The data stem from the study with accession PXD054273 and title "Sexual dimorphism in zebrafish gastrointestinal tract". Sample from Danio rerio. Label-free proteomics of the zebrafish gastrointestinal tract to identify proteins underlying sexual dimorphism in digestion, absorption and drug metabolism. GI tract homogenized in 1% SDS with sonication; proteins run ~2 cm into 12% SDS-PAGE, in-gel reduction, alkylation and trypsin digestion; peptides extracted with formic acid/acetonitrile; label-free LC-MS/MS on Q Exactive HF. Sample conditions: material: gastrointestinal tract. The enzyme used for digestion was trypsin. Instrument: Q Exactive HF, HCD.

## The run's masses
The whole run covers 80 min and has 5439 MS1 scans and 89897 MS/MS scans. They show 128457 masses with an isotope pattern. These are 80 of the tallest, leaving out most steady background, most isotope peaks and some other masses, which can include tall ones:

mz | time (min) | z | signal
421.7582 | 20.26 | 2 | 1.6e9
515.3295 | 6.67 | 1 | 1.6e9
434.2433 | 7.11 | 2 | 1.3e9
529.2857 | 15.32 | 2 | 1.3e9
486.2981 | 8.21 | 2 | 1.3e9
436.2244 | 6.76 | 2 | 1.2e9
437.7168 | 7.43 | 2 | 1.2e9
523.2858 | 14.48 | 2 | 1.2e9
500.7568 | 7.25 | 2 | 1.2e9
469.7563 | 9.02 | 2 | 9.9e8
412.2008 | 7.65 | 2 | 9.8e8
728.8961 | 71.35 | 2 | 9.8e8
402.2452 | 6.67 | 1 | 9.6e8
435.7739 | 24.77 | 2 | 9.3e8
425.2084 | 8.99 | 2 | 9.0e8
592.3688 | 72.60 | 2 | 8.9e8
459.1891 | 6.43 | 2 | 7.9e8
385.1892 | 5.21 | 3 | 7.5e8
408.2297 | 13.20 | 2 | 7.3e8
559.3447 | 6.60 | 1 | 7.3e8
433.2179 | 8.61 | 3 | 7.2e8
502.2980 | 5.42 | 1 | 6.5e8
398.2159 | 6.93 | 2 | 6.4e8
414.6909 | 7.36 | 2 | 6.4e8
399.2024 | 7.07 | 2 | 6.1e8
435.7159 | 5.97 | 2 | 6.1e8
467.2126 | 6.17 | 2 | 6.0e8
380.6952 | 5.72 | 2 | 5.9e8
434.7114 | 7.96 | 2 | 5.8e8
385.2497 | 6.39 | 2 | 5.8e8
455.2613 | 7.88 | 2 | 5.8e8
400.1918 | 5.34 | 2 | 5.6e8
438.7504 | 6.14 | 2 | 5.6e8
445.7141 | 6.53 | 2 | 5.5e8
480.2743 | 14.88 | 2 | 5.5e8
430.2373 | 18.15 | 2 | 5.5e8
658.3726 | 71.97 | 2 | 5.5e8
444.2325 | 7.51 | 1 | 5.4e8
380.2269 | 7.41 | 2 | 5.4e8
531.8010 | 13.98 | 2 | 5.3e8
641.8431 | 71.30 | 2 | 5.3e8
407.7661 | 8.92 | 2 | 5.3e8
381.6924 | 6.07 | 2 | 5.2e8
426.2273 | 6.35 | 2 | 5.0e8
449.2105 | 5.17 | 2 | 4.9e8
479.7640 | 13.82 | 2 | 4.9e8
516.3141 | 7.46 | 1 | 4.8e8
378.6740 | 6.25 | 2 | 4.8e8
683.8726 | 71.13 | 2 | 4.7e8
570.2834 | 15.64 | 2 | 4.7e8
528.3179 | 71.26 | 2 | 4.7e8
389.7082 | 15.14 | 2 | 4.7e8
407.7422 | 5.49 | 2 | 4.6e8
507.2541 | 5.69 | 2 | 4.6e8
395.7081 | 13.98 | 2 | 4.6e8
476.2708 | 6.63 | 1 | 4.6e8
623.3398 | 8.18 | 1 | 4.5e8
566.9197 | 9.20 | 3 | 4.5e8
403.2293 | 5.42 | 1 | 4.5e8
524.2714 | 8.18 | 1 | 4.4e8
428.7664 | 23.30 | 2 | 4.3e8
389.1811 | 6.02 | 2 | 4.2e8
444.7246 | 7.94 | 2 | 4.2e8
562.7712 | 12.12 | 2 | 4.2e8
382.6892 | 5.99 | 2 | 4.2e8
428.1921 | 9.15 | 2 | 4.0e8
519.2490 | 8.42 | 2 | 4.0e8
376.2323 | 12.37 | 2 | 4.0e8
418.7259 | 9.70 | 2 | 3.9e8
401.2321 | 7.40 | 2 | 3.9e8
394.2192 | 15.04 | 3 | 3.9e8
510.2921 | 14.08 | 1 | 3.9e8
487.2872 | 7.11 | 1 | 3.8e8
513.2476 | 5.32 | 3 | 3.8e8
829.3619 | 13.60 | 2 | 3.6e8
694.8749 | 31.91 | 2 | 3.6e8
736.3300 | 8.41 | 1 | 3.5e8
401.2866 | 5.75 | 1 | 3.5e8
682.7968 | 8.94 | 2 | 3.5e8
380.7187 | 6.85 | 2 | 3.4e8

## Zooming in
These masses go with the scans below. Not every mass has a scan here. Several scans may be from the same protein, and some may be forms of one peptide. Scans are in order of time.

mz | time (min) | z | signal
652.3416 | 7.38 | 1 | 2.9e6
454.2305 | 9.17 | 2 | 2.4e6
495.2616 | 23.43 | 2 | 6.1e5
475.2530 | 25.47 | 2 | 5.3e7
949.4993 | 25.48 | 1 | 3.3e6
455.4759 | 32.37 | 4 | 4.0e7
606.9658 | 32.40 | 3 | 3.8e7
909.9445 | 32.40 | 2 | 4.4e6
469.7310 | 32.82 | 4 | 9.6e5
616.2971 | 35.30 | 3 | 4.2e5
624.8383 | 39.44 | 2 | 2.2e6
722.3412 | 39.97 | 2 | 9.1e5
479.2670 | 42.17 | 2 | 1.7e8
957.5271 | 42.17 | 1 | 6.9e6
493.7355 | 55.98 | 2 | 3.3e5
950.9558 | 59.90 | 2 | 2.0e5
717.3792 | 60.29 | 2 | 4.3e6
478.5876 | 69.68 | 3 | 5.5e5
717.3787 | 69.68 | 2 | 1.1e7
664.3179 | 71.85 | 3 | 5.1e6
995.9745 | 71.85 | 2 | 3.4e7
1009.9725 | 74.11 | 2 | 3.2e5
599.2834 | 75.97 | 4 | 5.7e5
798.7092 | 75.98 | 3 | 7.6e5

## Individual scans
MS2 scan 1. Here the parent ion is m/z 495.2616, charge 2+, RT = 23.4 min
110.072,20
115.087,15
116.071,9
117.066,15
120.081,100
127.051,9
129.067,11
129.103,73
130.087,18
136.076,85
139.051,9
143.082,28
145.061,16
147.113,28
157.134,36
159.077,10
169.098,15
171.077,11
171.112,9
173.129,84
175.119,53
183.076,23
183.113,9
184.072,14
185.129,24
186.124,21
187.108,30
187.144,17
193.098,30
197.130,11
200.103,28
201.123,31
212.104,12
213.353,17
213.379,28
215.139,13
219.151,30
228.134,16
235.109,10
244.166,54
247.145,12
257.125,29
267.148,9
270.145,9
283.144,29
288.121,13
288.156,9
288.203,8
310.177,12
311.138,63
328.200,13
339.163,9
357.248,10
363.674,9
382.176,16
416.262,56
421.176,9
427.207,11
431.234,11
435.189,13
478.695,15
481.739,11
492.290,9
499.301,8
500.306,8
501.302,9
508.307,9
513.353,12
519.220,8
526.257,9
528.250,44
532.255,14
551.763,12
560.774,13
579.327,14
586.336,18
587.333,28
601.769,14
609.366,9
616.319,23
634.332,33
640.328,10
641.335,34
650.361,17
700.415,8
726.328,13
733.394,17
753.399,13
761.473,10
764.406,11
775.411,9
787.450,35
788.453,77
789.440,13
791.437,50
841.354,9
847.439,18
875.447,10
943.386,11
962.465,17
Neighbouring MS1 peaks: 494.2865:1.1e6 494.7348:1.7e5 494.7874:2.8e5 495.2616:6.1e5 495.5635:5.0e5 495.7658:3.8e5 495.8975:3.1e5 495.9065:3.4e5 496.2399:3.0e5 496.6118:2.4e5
Rank 1: AANVW[+31.9898]GALR
Assignment confidence: tentative, 40%
Fragment assignments:
| m/z | ion |
|---|---|
| 115.087 | a2 |
| 143.082 | b2 |
| 175.119 | y1 |
| 257.125 | b3 |
| 288.203 | y2 |
| 339.163 | b4-NH3 |
| 416.262 | y4 |
| 634.332 | y5 |
| 733.394 | y6 |
| 847.439 | y7 |

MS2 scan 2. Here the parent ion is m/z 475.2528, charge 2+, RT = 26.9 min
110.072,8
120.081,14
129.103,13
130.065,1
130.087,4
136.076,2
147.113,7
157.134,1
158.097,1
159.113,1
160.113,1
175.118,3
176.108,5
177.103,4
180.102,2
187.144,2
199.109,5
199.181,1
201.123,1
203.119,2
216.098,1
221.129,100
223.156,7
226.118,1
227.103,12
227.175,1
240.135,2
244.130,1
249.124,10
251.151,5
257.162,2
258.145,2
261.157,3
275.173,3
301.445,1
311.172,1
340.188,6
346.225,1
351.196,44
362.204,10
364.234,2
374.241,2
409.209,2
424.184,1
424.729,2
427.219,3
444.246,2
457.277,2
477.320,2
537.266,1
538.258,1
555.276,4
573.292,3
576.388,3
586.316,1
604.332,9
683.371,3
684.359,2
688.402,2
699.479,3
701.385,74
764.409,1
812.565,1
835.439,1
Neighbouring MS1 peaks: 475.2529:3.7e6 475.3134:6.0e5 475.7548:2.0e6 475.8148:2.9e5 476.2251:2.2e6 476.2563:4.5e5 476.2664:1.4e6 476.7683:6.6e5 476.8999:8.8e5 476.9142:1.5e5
Rank 1: TFPELSQK
Assignment confidence: firm, 99%
Fragment assignments:
| m/z | ion |
|---|---|
| 120.081 | imm(F) |
| 129.103 | y1-H2O |
| 130.087 | y1-NH3 |
| 147.113 | y1 |
| 199.109 | internal PE-CO |
| 201.123 | internal LS |
| 216.098 | internal SQ |
| 221.129 | a2 |
| 227.103 | internal PE |
| 249.124 | b2 |
| 257.162 | y2-H2O |
| 258.145 | y2-NH3 |
| 275.173 | y2 |
| 340.188 | internal PEL |
| 351.196 | y6++ |
| 362.204 | y3 |
| 424.729 | y7++ |
| 427.219 | internal PELS |
| 457.277 | y4-H2O |
| 555.276 | internal PELSQ |
| 586.316 | y5-H2O |
| 604.332 | y5 |
| 683.371 | y6-H2O |
| 684.359 | y6-NH3 |
| 701.385 | y6 |

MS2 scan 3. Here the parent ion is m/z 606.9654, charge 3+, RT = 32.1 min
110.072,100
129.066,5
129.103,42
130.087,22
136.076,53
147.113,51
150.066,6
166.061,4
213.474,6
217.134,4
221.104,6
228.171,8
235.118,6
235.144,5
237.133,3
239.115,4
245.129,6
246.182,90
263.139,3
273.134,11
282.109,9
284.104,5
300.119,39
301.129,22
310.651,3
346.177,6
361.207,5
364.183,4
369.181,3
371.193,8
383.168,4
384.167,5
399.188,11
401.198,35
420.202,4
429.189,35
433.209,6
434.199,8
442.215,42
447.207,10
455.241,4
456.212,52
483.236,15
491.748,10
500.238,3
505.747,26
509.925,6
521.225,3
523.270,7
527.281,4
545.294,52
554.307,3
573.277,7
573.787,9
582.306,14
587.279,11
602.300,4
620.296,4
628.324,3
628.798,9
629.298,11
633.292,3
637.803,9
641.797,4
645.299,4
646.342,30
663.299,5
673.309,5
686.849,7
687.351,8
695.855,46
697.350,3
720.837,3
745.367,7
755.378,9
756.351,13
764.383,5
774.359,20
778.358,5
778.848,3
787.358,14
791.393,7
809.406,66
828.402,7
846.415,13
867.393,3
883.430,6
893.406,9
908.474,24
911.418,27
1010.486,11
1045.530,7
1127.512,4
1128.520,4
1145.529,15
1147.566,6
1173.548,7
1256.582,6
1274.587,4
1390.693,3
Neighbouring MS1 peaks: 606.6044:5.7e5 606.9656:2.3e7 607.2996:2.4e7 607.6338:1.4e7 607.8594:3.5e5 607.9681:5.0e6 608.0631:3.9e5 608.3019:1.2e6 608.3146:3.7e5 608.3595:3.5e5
Rank 1: GAYHPFTHVYTPSDVK
Assignment confidence: firm, 99%
Fragment assignments:
| m/z | ion |
|---|---|
| 110.072 | imm(H) |
| 129.066 | b2 |
| 129.103 | y1-H2O |
| 130.087 | y1-NH3 |
| 136.076 | imm(Y) |
| 147.113 | y1 |
| 217.134 | internal PF-CO |
| 221.104 | internal TH-H2O |
| 228.171 | y2-H2O |
| 235.118 | internal HP |
| 235.144 | internal VY-CO |
| 237.133 | internal HV |
| 239.115 | internal TH |
| 245.129 | internal PF |
| 246.182 | y2 |
| 263.139 | internal VY |
| 273.134 | internal YH-CO |
| 282.109 | internal PSD-H2O |
| 300.119 | internal PSD |
| 301.129 | internal YH |
| 346.177 | internal PFT |
| 361.207 | y3 |
| 399.188 | internal PSDV |
| 429.189 | b4 |
| 447.207 | b8-H2O++ |
| 456.212 | b8++ |
| 483.236 | internal HPFT |
| 505.747 | b9++ |
| 509.925 | y13+++ |
| 523.270 | y9++ |
| 527.281 | y5-H2O |
| 545.294 | y5 |
| 582.306 | internal PFTHV |
| 587.279 | b10++ |
| 628.798 | b11-H2O++ |
| 629.298 | b11-H2O++ M+1 |
| 637.803 | b11++ |
| 646.342 | y6 |
| 673.309 | b6 |
| 686.849 | y12-H2O++ |
| 687.351 | y12-H2O++ M+1 |
| 695.855 | y12++ |
| 720.837 | b13-H2O++ |
| 745.367 | internal PFTHVY |
| 755.378 | y13-H2O++ |
| 756.351 | b7-H2O |
| 764.383 | y13++ |
| 774.359 | b7 |
| 778.358 | b14-H2O++ |
| 787.358 | b14++ |
| 791.393 | y7-H2O |
| 809.406 | y7 |
| 893.406 | b8-H2O |
| 908.474 | y8 |
| 911.418 | b8 |
| 1010.486 | b9 |
| 1045.530 | y9 |
| 1173.548 | b10 |
| 1256.582 | b11-H2O |
| 1274.587 | b11 |
| 1390.693 | y12 |

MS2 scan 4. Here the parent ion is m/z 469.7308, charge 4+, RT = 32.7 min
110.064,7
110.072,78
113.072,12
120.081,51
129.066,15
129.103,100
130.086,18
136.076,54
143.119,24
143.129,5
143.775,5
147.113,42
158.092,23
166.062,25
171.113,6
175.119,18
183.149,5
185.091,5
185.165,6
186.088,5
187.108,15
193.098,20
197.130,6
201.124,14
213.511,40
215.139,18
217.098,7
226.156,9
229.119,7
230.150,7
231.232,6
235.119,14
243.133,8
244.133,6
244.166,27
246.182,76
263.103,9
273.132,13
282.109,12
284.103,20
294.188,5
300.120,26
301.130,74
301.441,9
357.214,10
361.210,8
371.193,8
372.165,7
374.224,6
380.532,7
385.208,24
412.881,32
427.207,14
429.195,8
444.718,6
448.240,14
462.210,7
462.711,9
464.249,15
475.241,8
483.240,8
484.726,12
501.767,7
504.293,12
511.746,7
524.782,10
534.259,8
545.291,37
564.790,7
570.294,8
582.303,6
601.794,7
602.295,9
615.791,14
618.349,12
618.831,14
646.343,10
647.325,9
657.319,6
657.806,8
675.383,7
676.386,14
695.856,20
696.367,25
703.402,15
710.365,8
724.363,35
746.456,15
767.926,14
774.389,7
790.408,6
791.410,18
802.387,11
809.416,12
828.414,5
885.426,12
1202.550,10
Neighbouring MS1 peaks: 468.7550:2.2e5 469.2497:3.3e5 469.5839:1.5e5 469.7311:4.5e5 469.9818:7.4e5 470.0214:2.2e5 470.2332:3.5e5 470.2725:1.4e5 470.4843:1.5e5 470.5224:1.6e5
Rank 1: GAYHPFTH[+57.0215]VYTPSDVK
Assignment confidence: speculative, 35%
Competing matches: GAYH[+57.0215]PFTHVYTPSDVK [speculative, 20%]; [+57.0215]-GAYHPFTHVYTPSDVK [speculative, 15%]
The doubt is over which residue is modified.
Fragment assignments under the best match:
| m/z | ion |
|---|---|
| 110.072 | imm(H) |
| 120.081 | imm(F) |
| 129.066 | b2 |
| 129.103 | y1-H2O |
| 130.086 | y1-NH3 |
| 136.076 | imm(Y) |
| 147.113 | y1 |
| 246.182 | y2 |
| 282.109 | internal PSD-H2O |
| 300.120 | internal PSD |
| 361.210 | y3 |
| 372.165 | internal AYH |
| 429.195 | b4 |
| 448.240 | y4 |
| 483.240 | y12+++ |
| 484.726 | b8++ |
| 534.259 | b9++ |
| 545.291 | y5 |
| 602.295 | y10++ |
| 615.791 | b10++ |
| 646.343 | y6 |
| 657.319 | b11-H2O++ |
| 724.363 | y12++ |
| 802.387 | internal PFTH[+57.0215]VY |
| 809.416 | y7 |

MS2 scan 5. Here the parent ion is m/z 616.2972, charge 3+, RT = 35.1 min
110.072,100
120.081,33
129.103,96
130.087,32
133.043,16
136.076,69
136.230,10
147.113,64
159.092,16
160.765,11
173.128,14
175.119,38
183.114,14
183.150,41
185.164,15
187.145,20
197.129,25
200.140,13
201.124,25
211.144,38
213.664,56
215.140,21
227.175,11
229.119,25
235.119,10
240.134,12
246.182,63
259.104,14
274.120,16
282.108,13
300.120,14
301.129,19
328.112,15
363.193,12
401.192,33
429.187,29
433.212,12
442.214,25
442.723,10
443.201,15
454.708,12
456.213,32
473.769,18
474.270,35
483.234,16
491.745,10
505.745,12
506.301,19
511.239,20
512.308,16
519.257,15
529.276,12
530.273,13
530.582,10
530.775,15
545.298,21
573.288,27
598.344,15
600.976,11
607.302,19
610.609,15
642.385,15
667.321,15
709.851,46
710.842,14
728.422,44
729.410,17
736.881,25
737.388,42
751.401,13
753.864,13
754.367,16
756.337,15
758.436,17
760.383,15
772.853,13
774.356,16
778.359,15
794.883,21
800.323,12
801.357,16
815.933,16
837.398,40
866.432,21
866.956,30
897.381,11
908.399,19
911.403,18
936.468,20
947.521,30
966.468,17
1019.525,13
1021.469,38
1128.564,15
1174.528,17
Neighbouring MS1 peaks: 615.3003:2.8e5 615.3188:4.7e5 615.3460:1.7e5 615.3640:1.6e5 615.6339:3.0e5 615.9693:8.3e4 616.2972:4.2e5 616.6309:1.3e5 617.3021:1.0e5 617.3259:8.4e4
Rank 1: GAYHPFTHVYTPS[+27.9949]DVK
Assignment confidence: speculative, 35%
Fragment assignments:
| m/z | ion |
|---|---|
| 110.072 | imm(H) |
| 120.081 | imm(F) |
| 129.103 | y1-H2O |
| 130.087 | y1-NH3 |
| 136.076 | imm(Y) |
| 147.113 | y1 |
| 246.182 | y2 |
| 274.120 | b3-H2O |
| 328.112 | internal PS[+27.9949]D |
| 401.192 | a4 |
| 429.187 | b4 |
| 456.213 | b8++ |
| 483.234 | internal HPFT |
| 505.745 | b9++ |
| 519.257 | y13+++ |
| 573.288 | y5 |
| 709.851 | y12++ |
| 774.356 | b7 |
| 801.357 | b14++ |
| 837.398 | y7 |
| 936.468 | y8 |

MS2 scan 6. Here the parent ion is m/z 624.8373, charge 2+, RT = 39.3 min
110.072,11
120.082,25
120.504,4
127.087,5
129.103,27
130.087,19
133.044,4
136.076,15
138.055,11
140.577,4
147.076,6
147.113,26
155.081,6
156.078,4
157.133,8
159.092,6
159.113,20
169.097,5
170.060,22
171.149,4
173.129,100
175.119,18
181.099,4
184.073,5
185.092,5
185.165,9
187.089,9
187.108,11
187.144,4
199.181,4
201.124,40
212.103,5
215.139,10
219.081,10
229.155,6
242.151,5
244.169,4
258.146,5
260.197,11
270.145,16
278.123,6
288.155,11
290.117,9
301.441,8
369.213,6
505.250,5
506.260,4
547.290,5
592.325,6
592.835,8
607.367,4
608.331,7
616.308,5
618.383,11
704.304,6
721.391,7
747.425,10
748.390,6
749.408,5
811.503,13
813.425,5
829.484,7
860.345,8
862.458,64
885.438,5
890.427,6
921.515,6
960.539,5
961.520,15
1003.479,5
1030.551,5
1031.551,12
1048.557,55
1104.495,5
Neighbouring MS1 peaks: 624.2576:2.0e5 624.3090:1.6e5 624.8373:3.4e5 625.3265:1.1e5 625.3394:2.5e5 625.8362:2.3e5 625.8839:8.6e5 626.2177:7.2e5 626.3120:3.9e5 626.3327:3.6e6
Rank 1: SLSVDETSAVLK
Assignment confidence: firm, 99%
Fragment assignments:
| m/z | ion |
|---|---|
| 129.103 | y1-H2O |
| 130.087 | y1-NH3 |
| 147.113 | y1 |
| 159.113 | internal SV-CO |
| 169.097 | internal SV-H2O |
| 173.129 | a2 |
| 187.108 | internal SV |
| 201.124 | b2 |
| 258.146 | internal SAV |
| 260.197 | y2 |
| 270.145 | b3-H2O |
| 288.155 | b3 |
| 369.213 | b4-H2O |
| 618.383 | y6 |
| 747.425 | y7 |
| 862.458 | y8 |
| 961.520 | y9 |
| 1030.551 | y10-H2O |
| 1048.557 | y10 |

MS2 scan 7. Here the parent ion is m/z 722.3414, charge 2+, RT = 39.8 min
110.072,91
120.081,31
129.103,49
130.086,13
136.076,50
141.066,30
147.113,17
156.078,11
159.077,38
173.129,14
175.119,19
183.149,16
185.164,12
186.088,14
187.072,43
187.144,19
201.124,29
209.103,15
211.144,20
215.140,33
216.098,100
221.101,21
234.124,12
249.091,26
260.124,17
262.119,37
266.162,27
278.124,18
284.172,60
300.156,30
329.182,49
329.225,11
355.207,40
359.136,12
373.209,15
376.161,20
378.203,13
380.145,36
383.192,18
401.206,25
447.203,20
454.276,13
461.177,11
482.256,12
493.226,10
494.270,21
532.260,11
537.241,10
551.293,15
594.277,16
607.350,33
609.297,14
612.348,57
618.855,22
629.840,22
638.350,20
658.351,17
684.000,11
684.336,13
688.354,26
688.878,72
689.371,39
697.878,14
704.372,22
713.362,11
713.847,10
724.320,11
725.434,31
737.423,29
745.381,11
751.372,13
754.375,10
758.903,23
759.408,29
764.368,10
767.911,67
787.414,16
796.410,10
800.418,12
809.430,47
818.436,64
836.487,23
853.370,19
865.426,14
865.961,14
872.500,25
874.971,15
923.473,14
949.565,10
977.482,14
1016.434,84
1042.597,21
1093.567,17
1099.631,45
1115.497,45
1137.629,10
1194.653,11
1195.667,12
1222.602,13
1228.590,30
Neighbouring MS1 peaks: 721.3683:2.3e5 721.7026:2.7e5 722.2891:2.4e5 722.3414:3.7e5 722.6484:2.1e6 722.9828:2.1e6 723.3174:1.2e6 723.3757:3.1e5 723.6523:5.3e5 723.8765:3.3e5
Rank 1: SQLVYEDDYGVR
Assignment confidence: firm, 99%
Fragment assignments:
| m/z | ion |
|---|---|
| 136.076 | imm(Y) |
| 175.119 | y1 |
| 216.098 | b2 |
| 329.182 | b3 |
| 494.270 | y4 |
| 609.297 | y5 |
| 724.320 | y6 |
| 853.370 | y7 |
| 1016.434 | y8 |
| 1115.497 | y9 |
| 1228.590 | y10 |

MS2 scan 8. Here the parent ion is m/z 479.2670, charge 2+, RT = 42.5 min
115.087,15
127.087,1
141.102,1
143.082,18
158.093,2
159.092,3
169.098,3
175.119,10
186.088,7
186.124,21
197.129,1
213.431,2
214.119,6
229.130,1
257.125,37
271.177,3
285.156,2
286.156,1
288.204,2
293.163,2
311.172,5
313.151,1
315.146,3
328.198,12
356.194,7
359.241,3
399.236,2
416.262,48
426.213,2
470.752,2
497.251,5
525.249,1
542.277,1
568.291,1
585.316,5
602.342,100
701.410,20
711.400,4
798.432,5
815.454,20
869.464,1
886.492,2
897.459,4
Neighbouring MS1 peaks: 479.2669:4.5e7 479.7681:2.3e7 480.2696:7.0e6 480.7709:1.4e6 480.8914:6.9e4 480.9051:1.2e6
Rank 1: AANVWGALR
Assignment confidence: firm, 99%
Fragment assignments:
| m/z | ion |
|---|---|
| 115.087 | a2 |
| 143.082 | b2 |
| 158.093 | y1-NH3 |
| 159.092 | imm(W) |
| 175.119 | y1 |
| 186.088 | internal AN |
| 186.124 | internal NV-CO |
| 214.119 | internal NV |
| 229.130 | a3 |
| 257.125 | b3 |
| 271.177 | y2-NH3 |
| 285.156 | internal ANV |
| 286.156 | internal VW |
| 288.204 | y2 |
| 293.163 | y5-NH3++ |
| 315.146 | internal WGA |
| 328.198 | a4 |
| 356.194 | b4 |
| 359.241 | y3 |
| 399.236 | y4-NH3 |
| 416.262 | y4 |
| 470.752 | prec-NH3++ |
| 525.249 | b5-NH3 |
| 542.277 | b5 |
| 585.316 | y5-NH3 |
| 602.342 | y5 |
| 701.410 | y6 |
| 798.432 | y7-NH3 |
| 815.454 | y7 |
| 869.464 | y8-NH3 |
| 886.492 | y8 |

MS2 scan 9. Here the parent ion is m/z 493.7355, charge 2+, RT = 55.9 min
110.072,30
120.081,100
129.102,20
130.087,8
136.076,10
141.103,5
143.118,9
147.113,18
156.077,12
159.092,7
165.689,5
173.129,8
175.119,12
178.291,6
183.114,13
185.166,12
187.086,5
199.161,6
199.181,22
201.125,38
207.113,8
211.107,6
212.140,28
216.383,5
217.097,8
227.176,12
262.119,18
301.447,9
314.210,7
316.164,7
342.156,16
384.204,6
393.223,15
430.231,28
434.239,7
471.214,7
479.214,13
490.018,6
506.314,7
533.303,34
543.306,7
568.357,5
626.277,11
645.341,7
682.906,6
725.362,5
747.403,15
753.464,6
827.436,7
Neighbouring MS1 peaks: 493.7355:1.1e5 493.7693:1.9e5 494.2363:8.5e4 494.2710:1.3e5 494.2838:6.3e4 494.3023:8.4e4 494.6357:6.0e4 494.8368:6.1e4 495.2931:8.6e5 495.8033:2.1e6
Rank 1: FNVFHWH
Assignment confidence: fair, 80%
Fragment assignments:
| m/z | ion |
|---|---|
| 110.072 | imm(H) |
| 120.081 | imm(F) |
| 156.077 | y1 |
| 159.092 | imm(W) |
| 262.119 | b2 |
| 342.156 | y2 |
| 384.204 | internal VFH |
| 471.214 | internal FHW |
| 479.214 | y3 |
| 626.277 | y4 |
| 725.362 | y5 |

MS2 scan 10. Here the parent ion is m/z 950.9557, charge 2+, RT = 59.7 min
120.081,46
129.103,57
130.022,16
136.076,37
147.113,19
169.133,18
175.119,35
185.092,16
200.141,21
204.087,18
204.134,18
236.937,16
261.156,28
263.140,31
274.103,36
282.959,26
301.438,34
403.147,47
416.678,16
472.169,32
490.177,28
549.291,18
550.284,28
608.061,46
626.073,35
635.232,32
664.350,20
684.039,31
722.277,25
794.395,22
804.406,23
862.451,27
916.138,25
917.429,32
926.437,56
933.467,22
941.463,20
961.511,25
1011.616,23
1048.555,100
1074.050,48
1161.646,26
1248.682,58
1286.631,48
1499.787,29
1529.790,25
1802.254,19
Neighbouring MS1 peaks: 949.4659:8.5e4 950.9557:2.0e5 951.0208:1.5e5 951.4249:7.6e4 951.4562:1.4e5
Compared with scan 6, this peptide measures about 652.24 Da heavier. Shared peaks include that scan's y1, y8, y9 and y10.
Rank 1: TD[+57.0215]ESYSLSVDETSAVLK
Assignment confidence: tentative, 50%
Competing matches: [+57.0215]-TDESYSLSVDETSAVLK [speculative, 20%]
The doubt is over which residue is modified.
Fragment assignments under the best match:
| m/z | ion |
|---|---|
| 129.103 | y1-H2O |
| 136.076 | imm(Y) |
| 147.113 | y1 |
| 274.103 | b2 |
| 403.147 | b3 |
| 472.169 | b4-H2O |
| 490.177 | b4 |
| 635.232 | b5-H2O |
| 862.451 | y8 |
| 961.511 | y9 |
| 1048.555 | y10 |
| 1161.646 | y11 |
| 1248.682 | y12 |

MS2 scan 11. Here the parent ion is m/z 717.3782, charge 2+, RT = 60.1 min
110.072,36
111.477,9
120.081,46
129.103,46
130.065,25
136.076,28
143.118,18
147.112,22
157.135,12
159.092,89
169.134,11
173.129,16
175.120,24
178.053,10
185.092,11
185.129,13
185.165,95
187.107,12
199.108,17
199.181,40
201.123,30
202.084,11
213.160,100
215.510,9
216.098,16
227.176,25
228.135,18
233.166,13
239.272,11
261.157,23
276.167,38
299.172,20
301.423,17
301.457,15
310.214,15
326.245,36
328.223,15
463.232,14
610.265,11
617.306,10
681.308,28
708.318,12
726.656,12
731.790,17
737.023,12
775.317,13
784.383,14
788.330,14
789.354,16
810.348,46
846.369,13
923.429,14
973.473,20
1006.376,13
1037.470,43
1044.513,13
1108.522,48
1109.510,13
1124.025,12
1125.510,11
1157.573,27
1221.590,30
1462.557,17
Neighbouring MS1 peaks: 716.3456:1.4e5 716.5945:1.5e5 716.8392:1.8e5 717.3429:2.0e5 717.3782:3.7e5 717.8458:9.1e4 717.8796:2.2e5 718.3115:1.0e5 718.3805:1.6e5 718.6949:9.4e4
Rank 1: VILANLEAM[+15.9949]AMNK
Assignment confidence: good, 95%
Fragment assignments:
| m/z | ion |
|---|---|
| 129.103 | y1-H2O |
| 147.112 | y1 |
| 185.165 | a2 |
| 213.160 | b2 |
| 261.157 | y2 |
| 299.172 | internal LAN |
| 326.245 | b3 |
| 463.232 | y4 |
| 610.265 | y5 |
| 617.306 | y6-CH4SO |
| 681.308 | y6 |
| 810.348 | y7 |
| 923.429 | y8 |
| 973.473 | y9-CH4SO |
| 1037.470 | y9 |
| 1044.513 | y10-CH4SO |
| 1108.522 | y10 |
| 1221.590 | y11 |

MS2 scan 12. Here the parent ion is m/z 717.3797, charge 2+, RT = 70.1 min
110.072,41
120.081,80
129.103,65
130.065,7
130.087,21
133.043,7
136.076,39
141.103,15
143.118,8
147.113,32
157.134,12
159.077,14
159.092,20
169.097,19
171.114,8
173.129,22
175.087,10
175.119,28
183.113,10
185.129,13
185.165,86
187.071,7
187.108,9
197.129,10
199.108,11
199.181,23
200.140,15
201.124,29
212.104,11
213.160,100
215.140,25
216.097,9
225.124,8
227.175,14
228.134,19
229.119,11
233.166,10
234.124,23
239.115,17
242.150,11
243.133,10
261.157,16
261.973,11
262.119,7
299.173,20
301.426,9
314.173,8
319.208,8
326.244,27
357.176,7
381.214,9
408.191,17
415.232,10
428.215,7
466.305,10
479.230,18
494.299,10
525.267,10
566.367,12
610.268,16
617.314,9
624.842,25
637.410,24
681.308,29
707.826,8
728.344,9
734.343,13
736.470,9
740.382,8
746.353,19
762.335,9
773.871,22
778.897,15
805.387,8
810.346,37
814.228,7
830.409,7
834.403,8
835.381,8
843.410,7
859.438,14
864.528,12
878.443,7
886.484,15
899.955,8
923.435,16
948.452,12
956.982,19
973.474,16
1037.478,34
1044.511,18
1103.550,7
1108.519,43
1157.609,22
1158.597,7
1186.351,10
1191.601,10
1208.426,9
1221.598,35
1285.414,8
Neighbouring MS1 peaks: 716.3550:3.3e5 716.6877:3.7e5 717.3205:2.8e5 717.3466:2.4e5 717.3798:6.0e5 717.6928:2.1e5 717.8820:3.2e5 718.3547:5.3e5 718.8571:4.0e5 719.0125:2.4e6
Same precursor as scan 11, but 10 min later. A modification may sit on another residue here, which would move the fragments between the two sites. Shared peaks include scan 11's y2, y5, y6, y7, y8, y9, y10 and y11.
Rank 1: VILANLEAMAM[+15.9949]NK
Assignment confidence: firm, 99%
Fragment assignments:
| m/z | ion |
|---|---|
| 129.103 | y1-H2O |
| 130.087 | y1-NH3 |
| 147.113 | y1 |
| 185.165 | a2 |
| 213.160 | b2 |
| 261.157 | y2 |
| 299.173 | internal LAN |
| 314.173 | internal LEA |
| 326.244 | b3 |
| 357.176 | internal NLE |
| 408.191 | y3 |
| 415.232 | y4-CH4SO |
| 428.215 | internal ANLE |
| 479.230 | y4 |
| 494.299 | b5-NH3 |
| 610.268 | y5 |
| 681.308 | y6 |
| 746.353 | y7-CH4SO |
| 810.346 | y7 |
| 859.438 | y8-CH4SO |
| 923.435 | y8 |
| 973.474 | y9-CH4SO |
| 1037.478 | y9 |
| 1044.511 | y10-CH4SO |
| 1108.519 | y10 |
| 1157.609 | y11-CH4SO |
| 1221.598 | y11 |

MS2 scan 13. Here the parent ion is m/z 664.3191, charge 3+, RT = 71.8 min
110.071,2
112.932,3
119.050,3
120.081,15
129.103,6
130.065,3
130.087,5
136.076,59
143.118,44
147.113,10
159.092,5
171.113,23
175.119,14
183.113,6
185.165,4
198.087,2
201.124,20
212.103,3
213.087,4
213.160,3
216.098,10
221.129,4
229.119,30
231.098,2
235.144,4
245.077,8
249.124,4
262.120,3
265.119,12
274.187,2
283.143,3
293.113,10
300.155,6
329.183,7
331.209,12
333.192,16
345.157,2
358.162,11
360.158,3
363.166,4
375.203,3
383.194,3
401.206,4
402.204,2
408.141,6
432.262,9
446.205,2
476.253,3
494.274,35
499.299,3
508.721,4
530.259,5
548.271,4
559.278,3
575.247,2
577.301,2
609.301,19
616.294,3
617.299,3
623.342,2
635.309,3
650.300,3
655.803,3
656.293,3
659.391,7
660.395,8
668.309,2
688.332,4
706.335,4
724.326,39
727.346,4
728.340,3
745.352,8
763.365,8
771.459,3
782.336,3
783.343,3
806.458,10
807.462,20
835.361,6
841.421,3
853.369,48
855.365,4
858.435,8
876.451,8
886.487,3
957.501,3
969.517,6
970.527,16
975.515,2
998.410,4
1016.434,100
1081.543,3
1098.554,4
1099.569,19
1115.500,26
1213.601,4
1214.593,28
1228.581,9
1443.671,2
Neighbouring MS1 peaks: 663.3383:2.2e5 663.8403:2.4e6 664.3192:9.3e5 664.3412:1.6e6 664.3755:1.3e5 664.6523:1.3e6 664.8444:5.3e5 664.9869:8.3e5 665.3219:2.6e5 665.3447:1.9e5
Against scan 7, this peptide measures about 547.27 Da heavier. Shared peaks include that scan's y1, y4, y5, y6, y7, y8, y9 and y10. Moved by the same mass: scan 7's b2 to 763.365 (b7 here), b3 to 876.451 (b8 here).
Rank 1: GLETFSQLVYEDDYGVR
Assignment confidence: firm, 99%
Fragment assignments:
| m/z | ion |
|---|---|
| 120.081 | imm(F) |
| 136.076 | imm(Y) |
| 143.118 | a2 |
| 171.113 | b2 |
| 175.119 | y1 |
| 185.165 | internal LV-CO |
| 198.087 | internal SQ-H2O |
| 213.087 | internal ET-H2O |
| 213.160 | internal LV |
| 216.098 | internal SQ |
| 221.129 | internal TF-CO |
| 231.098 | internal ET |
| 245.077 | internal ED |
| 249.124 | internal TF |
| 265.119 | internal YE-CO |
| 274.187 | y2 |
| 293.113 | internal YE |
| 300.155 | b3 |
| 329.183 | internal SQL |
| 331.209 | y3 |
| 345.157 | internal FSQ-H2O |
| 363.166 | internal FSQ |
| 383.194 | b4-H2O |
| 401.206 | b4 |
| 408.141 | internal YED |
| 476.253 | internal FSQL |
| 494.274 | y4 |
| 508.721 | y8++ |
| 530.259 | b5-H2O |
| 548.271 | b5 |
| 609.301 | y5 |
| 617.299 | b6-H2O |
| 635.309 | b6 |
| 724.326 | y6 |
| 745.352 | b7-H2O |
| 763.365 | b7 |
| 835.361 | y7-H2O |
| 853.369 | y7 |
| 858.435 | b8-H2O |
| 876.451 | b8 |
| 957.501 | b9-H2O |
| 975.515 | b9 |
| 998.410 | y8-H2O |
| 1016.434 | y8 |
| 1115.500 | y9 |
| 1228.581 | y10 |
| 1443.671 | y12 |

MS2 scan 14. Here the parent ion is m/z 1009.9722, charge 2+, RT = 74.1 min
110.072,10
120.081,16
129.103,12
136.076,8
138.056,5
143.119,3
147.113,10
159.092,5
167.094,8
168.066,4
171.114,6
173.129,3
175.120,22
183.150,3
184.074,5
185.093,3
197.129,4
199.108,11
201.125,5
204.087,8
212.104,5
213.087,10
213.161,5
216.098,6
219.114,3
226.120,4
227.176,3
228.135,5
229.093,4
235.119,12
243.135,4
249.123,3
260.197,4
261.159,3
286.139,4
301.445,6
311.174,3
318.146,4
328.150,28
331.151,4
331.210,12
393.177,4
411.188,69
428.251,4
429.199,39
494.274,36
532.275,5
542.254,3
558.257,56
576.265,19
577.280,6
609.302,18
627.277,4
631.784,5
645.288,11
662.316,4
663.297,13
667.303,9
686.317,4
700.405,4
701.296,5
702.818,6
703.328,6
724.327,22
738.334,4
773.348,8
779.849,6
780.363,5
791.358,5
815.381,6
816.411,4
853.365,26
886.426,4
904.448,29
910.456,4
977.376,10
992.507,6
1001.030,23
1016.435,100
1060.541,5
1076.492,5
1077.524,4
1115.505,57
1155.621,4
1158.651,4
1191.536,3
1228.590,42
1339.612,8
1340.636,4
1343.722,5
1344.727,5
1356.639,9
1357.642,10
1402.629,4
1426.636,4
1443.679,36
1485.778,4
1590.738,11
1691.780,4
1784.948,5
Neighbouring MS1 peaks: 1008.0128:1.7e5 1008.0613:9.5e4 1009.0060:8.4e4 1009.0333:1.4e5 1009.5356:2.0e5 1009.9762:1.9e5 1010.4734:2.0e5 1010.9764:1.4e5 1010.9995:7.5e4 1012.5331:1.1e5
Compared with scan 13, this peptide measures about 27.99 Da heavier. Shared peaks include that scan's y4, y5, y6, y7, y8, y9, y10 and y12. Shifted by that mass: that scan's b2 to 199.108, b3 to 328.150, b4 to 429.199, b5 to 576.265, b6 to 663.297.
Rank 1: [+27.9949]-GLETFSQLVYEDDYGVR
Assignment confidence: good, 90%
Fragment assignments:
| m/z | ion |
|---|---|
| 120.081 | imm(F) |
| 136.076 | imm(Y) |
| 171.114 | a2 |
| 175.120 | y1 |
| 199.108 | b2 |
| 213.161 | internal LV |
| 216.098 | internal SQ |
| 243.135 | internal LE |
| 249.123 | internal TF |
| 328.150 | b3 |
| 331.210 | y3 |
| 411.188 | b4-H2O |
| 428.251 | internal SQLV |
| 429.199 | b4 |
| 494.274 | y4 |
| 558.257 | y9++ |
| 576.265 | b5 |
| 609.302 | y5 |
| 645.288 | b6-H2O |
| 663.297 | b6 |
| 724.327 | y6 |
| 773.348 | b7-H2O |
| 791.358 | b7 |
| 853.365 | y7 |
| 886.426 | b8-H2O |
| 904.448 | b8 |
| 1016.435 | y8 |
| 1115.505 | y9 |
| 1228.590 | y10 |
| 1339.612 | y11-NH3 |
| 1356.639 | y11 |
| 1357.642 | y11 M+1 |
| 1426.636 | y12-NH3 |
| 1443.679 | y12 |
| 1590.738 | y13 |
| 1691.780 | y14 |

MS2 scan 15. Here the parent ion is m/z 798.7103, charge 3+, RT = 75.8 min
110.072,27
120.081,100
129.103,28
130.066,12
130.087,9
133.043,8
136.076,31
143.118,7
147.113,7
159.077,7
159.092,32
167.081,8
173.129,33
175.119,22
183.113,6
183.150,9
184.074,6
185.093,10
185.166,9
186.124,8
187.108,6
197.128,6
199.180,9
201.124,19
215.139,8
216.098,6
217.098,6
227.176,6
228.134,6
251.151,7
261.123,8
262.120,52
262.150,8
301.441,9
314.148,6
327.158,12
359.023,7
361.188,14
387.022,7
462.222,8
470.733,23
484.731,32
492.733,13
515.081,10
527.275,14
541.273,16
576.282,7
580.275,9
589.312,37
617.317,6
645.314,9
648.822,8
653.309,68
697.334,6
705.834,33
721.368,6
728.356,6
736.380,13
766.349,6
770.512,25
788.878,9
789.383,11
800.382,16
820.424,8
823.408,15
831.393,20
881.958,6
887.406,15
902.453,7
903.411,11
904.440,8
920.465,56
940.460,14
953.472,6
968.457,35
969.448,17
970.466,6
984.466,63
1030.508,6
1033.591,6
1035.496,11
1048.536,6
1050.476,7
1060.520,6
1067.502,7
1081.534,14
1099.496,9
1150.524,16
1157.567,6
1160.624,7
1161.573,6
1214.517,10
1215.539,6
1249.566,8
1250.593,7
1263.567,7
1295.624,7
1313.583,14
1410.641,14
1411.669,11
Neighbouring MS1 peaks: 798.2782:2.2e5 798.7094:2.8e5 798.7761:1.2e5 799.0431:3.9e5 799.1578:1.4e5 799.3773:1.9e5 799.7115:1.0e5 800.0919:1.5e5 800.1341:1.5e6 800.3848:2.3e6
Rank 1: FNVFHWHIVDDPSFPFM[+15.9949]SR
Assignment confidence: firm, 99%
Fragment assignments:
| m/z | ion |
|---|---|
| 110.072 | imm(H) |
| 120.081 | imm(F) |
| 159.092 | imm(W) |
| 167.081 | internal PS-H2O |
| 175.119 | y1 |
| 185.093 | internal PS |
| 251.151 | internal HI |
| 262.120 | b2 |
| 262.150 | y2 |
| 327.158 | y5++ |
| 361.188 | b3 |
| 484.731 | b7++ |
| 492.733 | y8++ |
| 541.273 | b8++ |
| 576.282 | internal PSFPF |
| 589.312 | y5-CH4SO |
| 617.317 | a5 |
| 645.314 | b5 |
| 653.309 | y5 |
| 705.834 | b11++ |
| 736.380 | y6-CH4SO |
| 788.878 | b13-H2O++ |
| 789.383 | b13-H2O++ M+1 |
| 800.382 | y6 |
| 823.408 | y7-CH4SO |
| 831.393 | b6 |
| 887.406 | y7 |
| 920.465 | y8-CH4SO |
| 940.460 | a7 |
| 968.457 | b7 |
| 984.466 | y8 |
| 1035.496 | y9-CH4SO |
| 1081.534 | b8 |
| 1099.496 | y9 |
| 1150.524 | y10-CH4SO |
| 1214.517 | y10 |
| 1295.624 | b10 |
| 1313.583 | y11 |
| 1410.641 | b11 |

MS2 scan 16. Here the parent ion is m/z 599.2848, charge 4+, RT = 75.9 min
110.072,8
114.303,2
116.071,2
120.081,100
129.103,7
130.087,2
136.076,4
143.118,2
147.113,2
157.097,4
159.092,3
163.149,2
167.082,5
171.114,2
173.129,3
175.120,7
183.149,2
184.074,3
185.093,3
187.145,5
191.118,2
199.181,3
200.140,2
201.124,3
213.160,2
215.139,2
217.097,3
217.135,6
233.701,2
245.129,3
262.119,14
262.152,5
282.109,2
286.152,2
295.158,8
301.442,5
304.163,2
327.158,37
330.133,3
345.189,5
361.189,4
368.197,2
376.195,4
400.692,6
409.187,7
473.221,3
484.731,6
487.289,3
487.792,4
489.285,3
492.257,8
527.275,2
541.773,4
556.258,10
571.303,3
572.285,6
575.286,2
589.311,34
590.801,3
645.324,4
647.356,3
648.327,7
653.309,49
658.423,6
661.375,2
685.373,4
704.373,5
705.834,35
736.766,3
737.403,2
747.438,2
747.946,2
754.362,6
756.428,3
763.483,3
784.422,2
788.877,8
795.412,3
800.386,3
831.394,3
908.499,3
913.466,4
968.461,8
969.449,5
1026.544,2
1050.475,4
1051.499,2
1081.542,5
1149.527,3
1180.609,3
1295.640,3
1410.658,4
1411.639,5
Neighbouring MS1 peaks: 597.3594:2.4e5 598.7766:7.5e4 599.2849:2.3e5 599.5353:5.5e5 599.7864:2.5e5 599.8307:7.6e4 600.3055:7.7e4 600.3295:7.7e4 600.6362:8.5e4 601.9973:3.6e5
The same neutral mass as scan 15, at another charge and at about the same time. The peaks in common include that scan's b10, b11, b11++, y1, y2, y5, y5++ and y6.
Rank 1: FNVFHWHIVDDPSFPFM[+15.9949]SR
Assignment confidence: firm, 99%
Fragment assignments:
| m/z | ion |
|---|---|
| 110.072 | imm(H) |
| 120.081 | imm(F) |
| 157.097 | internal PS-CO |
| 159.092 | imm(W) |
| 167.082 | internal PS-H2O |
| 175.120 | y1 |
| 185.093 | internal PS |
| 213.160 | internal IV |
| 245.129 | y2-NH3 |
| 262.119 | b2 |
| 262.152 | y2 |
| 295.158 | y5-CH4SO++ |
| 327.158 | y5++ |
| 330.133 | internal VDD |
| 345.189 | y3-CH4SO |
| 361.189 | b3 |
| 400.692 | y6++ |
| 409.187 | y3 |
| 484.731 | b7++ |
| 492.257 | y4-CH4SO |
| 556.258 | y4 |
| 589.311 | y5-CH4SO |
| 590.801 | b9++ |
| 645.324 | b5 |
| 648.327 | b10++ |
| 653.309 | y5 |
| 705.834 | b11++ |
| 754.362 | b12++ |
| 788.877 | b13-H2O++ |
| 800.386 | y6 |
| 831.394 | b6 |
| 968.461 | b7 |
| 1081.542 | b8 |
| 1180.609 | b9 |
| 1295.640 | b10 |
| 1410.658 | b11 |

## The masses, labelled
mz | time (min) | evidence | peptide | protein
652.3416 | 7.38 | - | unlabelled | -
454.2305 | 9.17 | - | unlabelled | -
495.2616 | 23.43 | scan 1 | AANVW[+31.9898]GALR (only a guess) | hexb, if the peptide is right
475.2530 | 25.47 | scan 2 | TFPELSQK | hexb
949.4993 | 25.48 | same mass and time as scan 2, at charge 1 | TFPELSQK | hexb
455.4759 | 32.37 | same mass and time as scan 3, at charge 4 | GAYHPFTHVYTPSDVK | hexb
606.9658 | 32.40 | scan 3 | GAYHPFTHVYTPSDVK | hexb
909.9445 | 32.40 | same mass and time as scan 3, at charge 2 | GAYHPFTHVYTPSDVK | hexb
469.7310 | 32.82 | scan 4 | GAYHPFTH[+57.0215]VYTPSDVK (only a guess) | hexb, if the peptide is right
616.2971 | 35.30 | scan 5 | GAYHPFTHVYTPS[+27.9949]DVK (only a guess) | hexb, if the peptide is right
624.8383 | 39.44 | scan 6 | SLSVDETSAVLK | hexb
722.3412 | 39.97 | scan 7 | SQLVYEDDYGVR | hexb
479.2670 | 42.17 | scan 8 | AANVWGALR | hexb
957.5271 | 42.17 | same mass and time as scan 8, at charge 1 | AANVWGALR | hexb
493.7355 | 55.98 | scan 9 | FNVFHWH (uncertain) | hexb, if the peptide is right
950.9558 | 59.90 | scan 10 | TD[+57.0215]ESYSLSVDETSAVLK (uncertain) | hexb, if the peptide is right
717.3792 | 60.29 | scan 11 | VILANLEAM[+15.9949]AMNK | hexb
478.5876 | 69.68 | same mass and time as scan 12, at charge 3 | VILANLEAMAM[+15.9949]NK | hexb
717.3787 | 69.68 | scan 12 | VILANLEAMAM[+15.9949]NK | hexb
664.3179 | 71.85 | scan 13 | GLETFSQLVYEDDYGVR | hexb
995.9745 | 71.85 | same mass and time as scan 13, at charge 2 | GLETFSQLVYEDDYGVR | hexb
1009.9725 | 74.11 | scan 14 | [+27.9949]-GLETFSQLVYEDDYGVR | hexb
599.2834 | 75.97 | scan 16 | FNVFHWHIVDDPSFPFM[+15.9949]SR | hexb
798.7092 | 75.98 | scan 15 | FNVFHWHIVDDPSFPFM[+15.9949]SR | hexb

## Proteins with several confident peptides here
- Scans 2, 3, 6, 7, 8, 11, 12, 13, 14, 15 and 16: 8 peptides of Beta-hexosaminidase (hexb, A2BHD8). These scans cover residues 132-169 and 200-255 of its 541 residues. Scans 1, 4, 5, 9 and 10 may belong here too.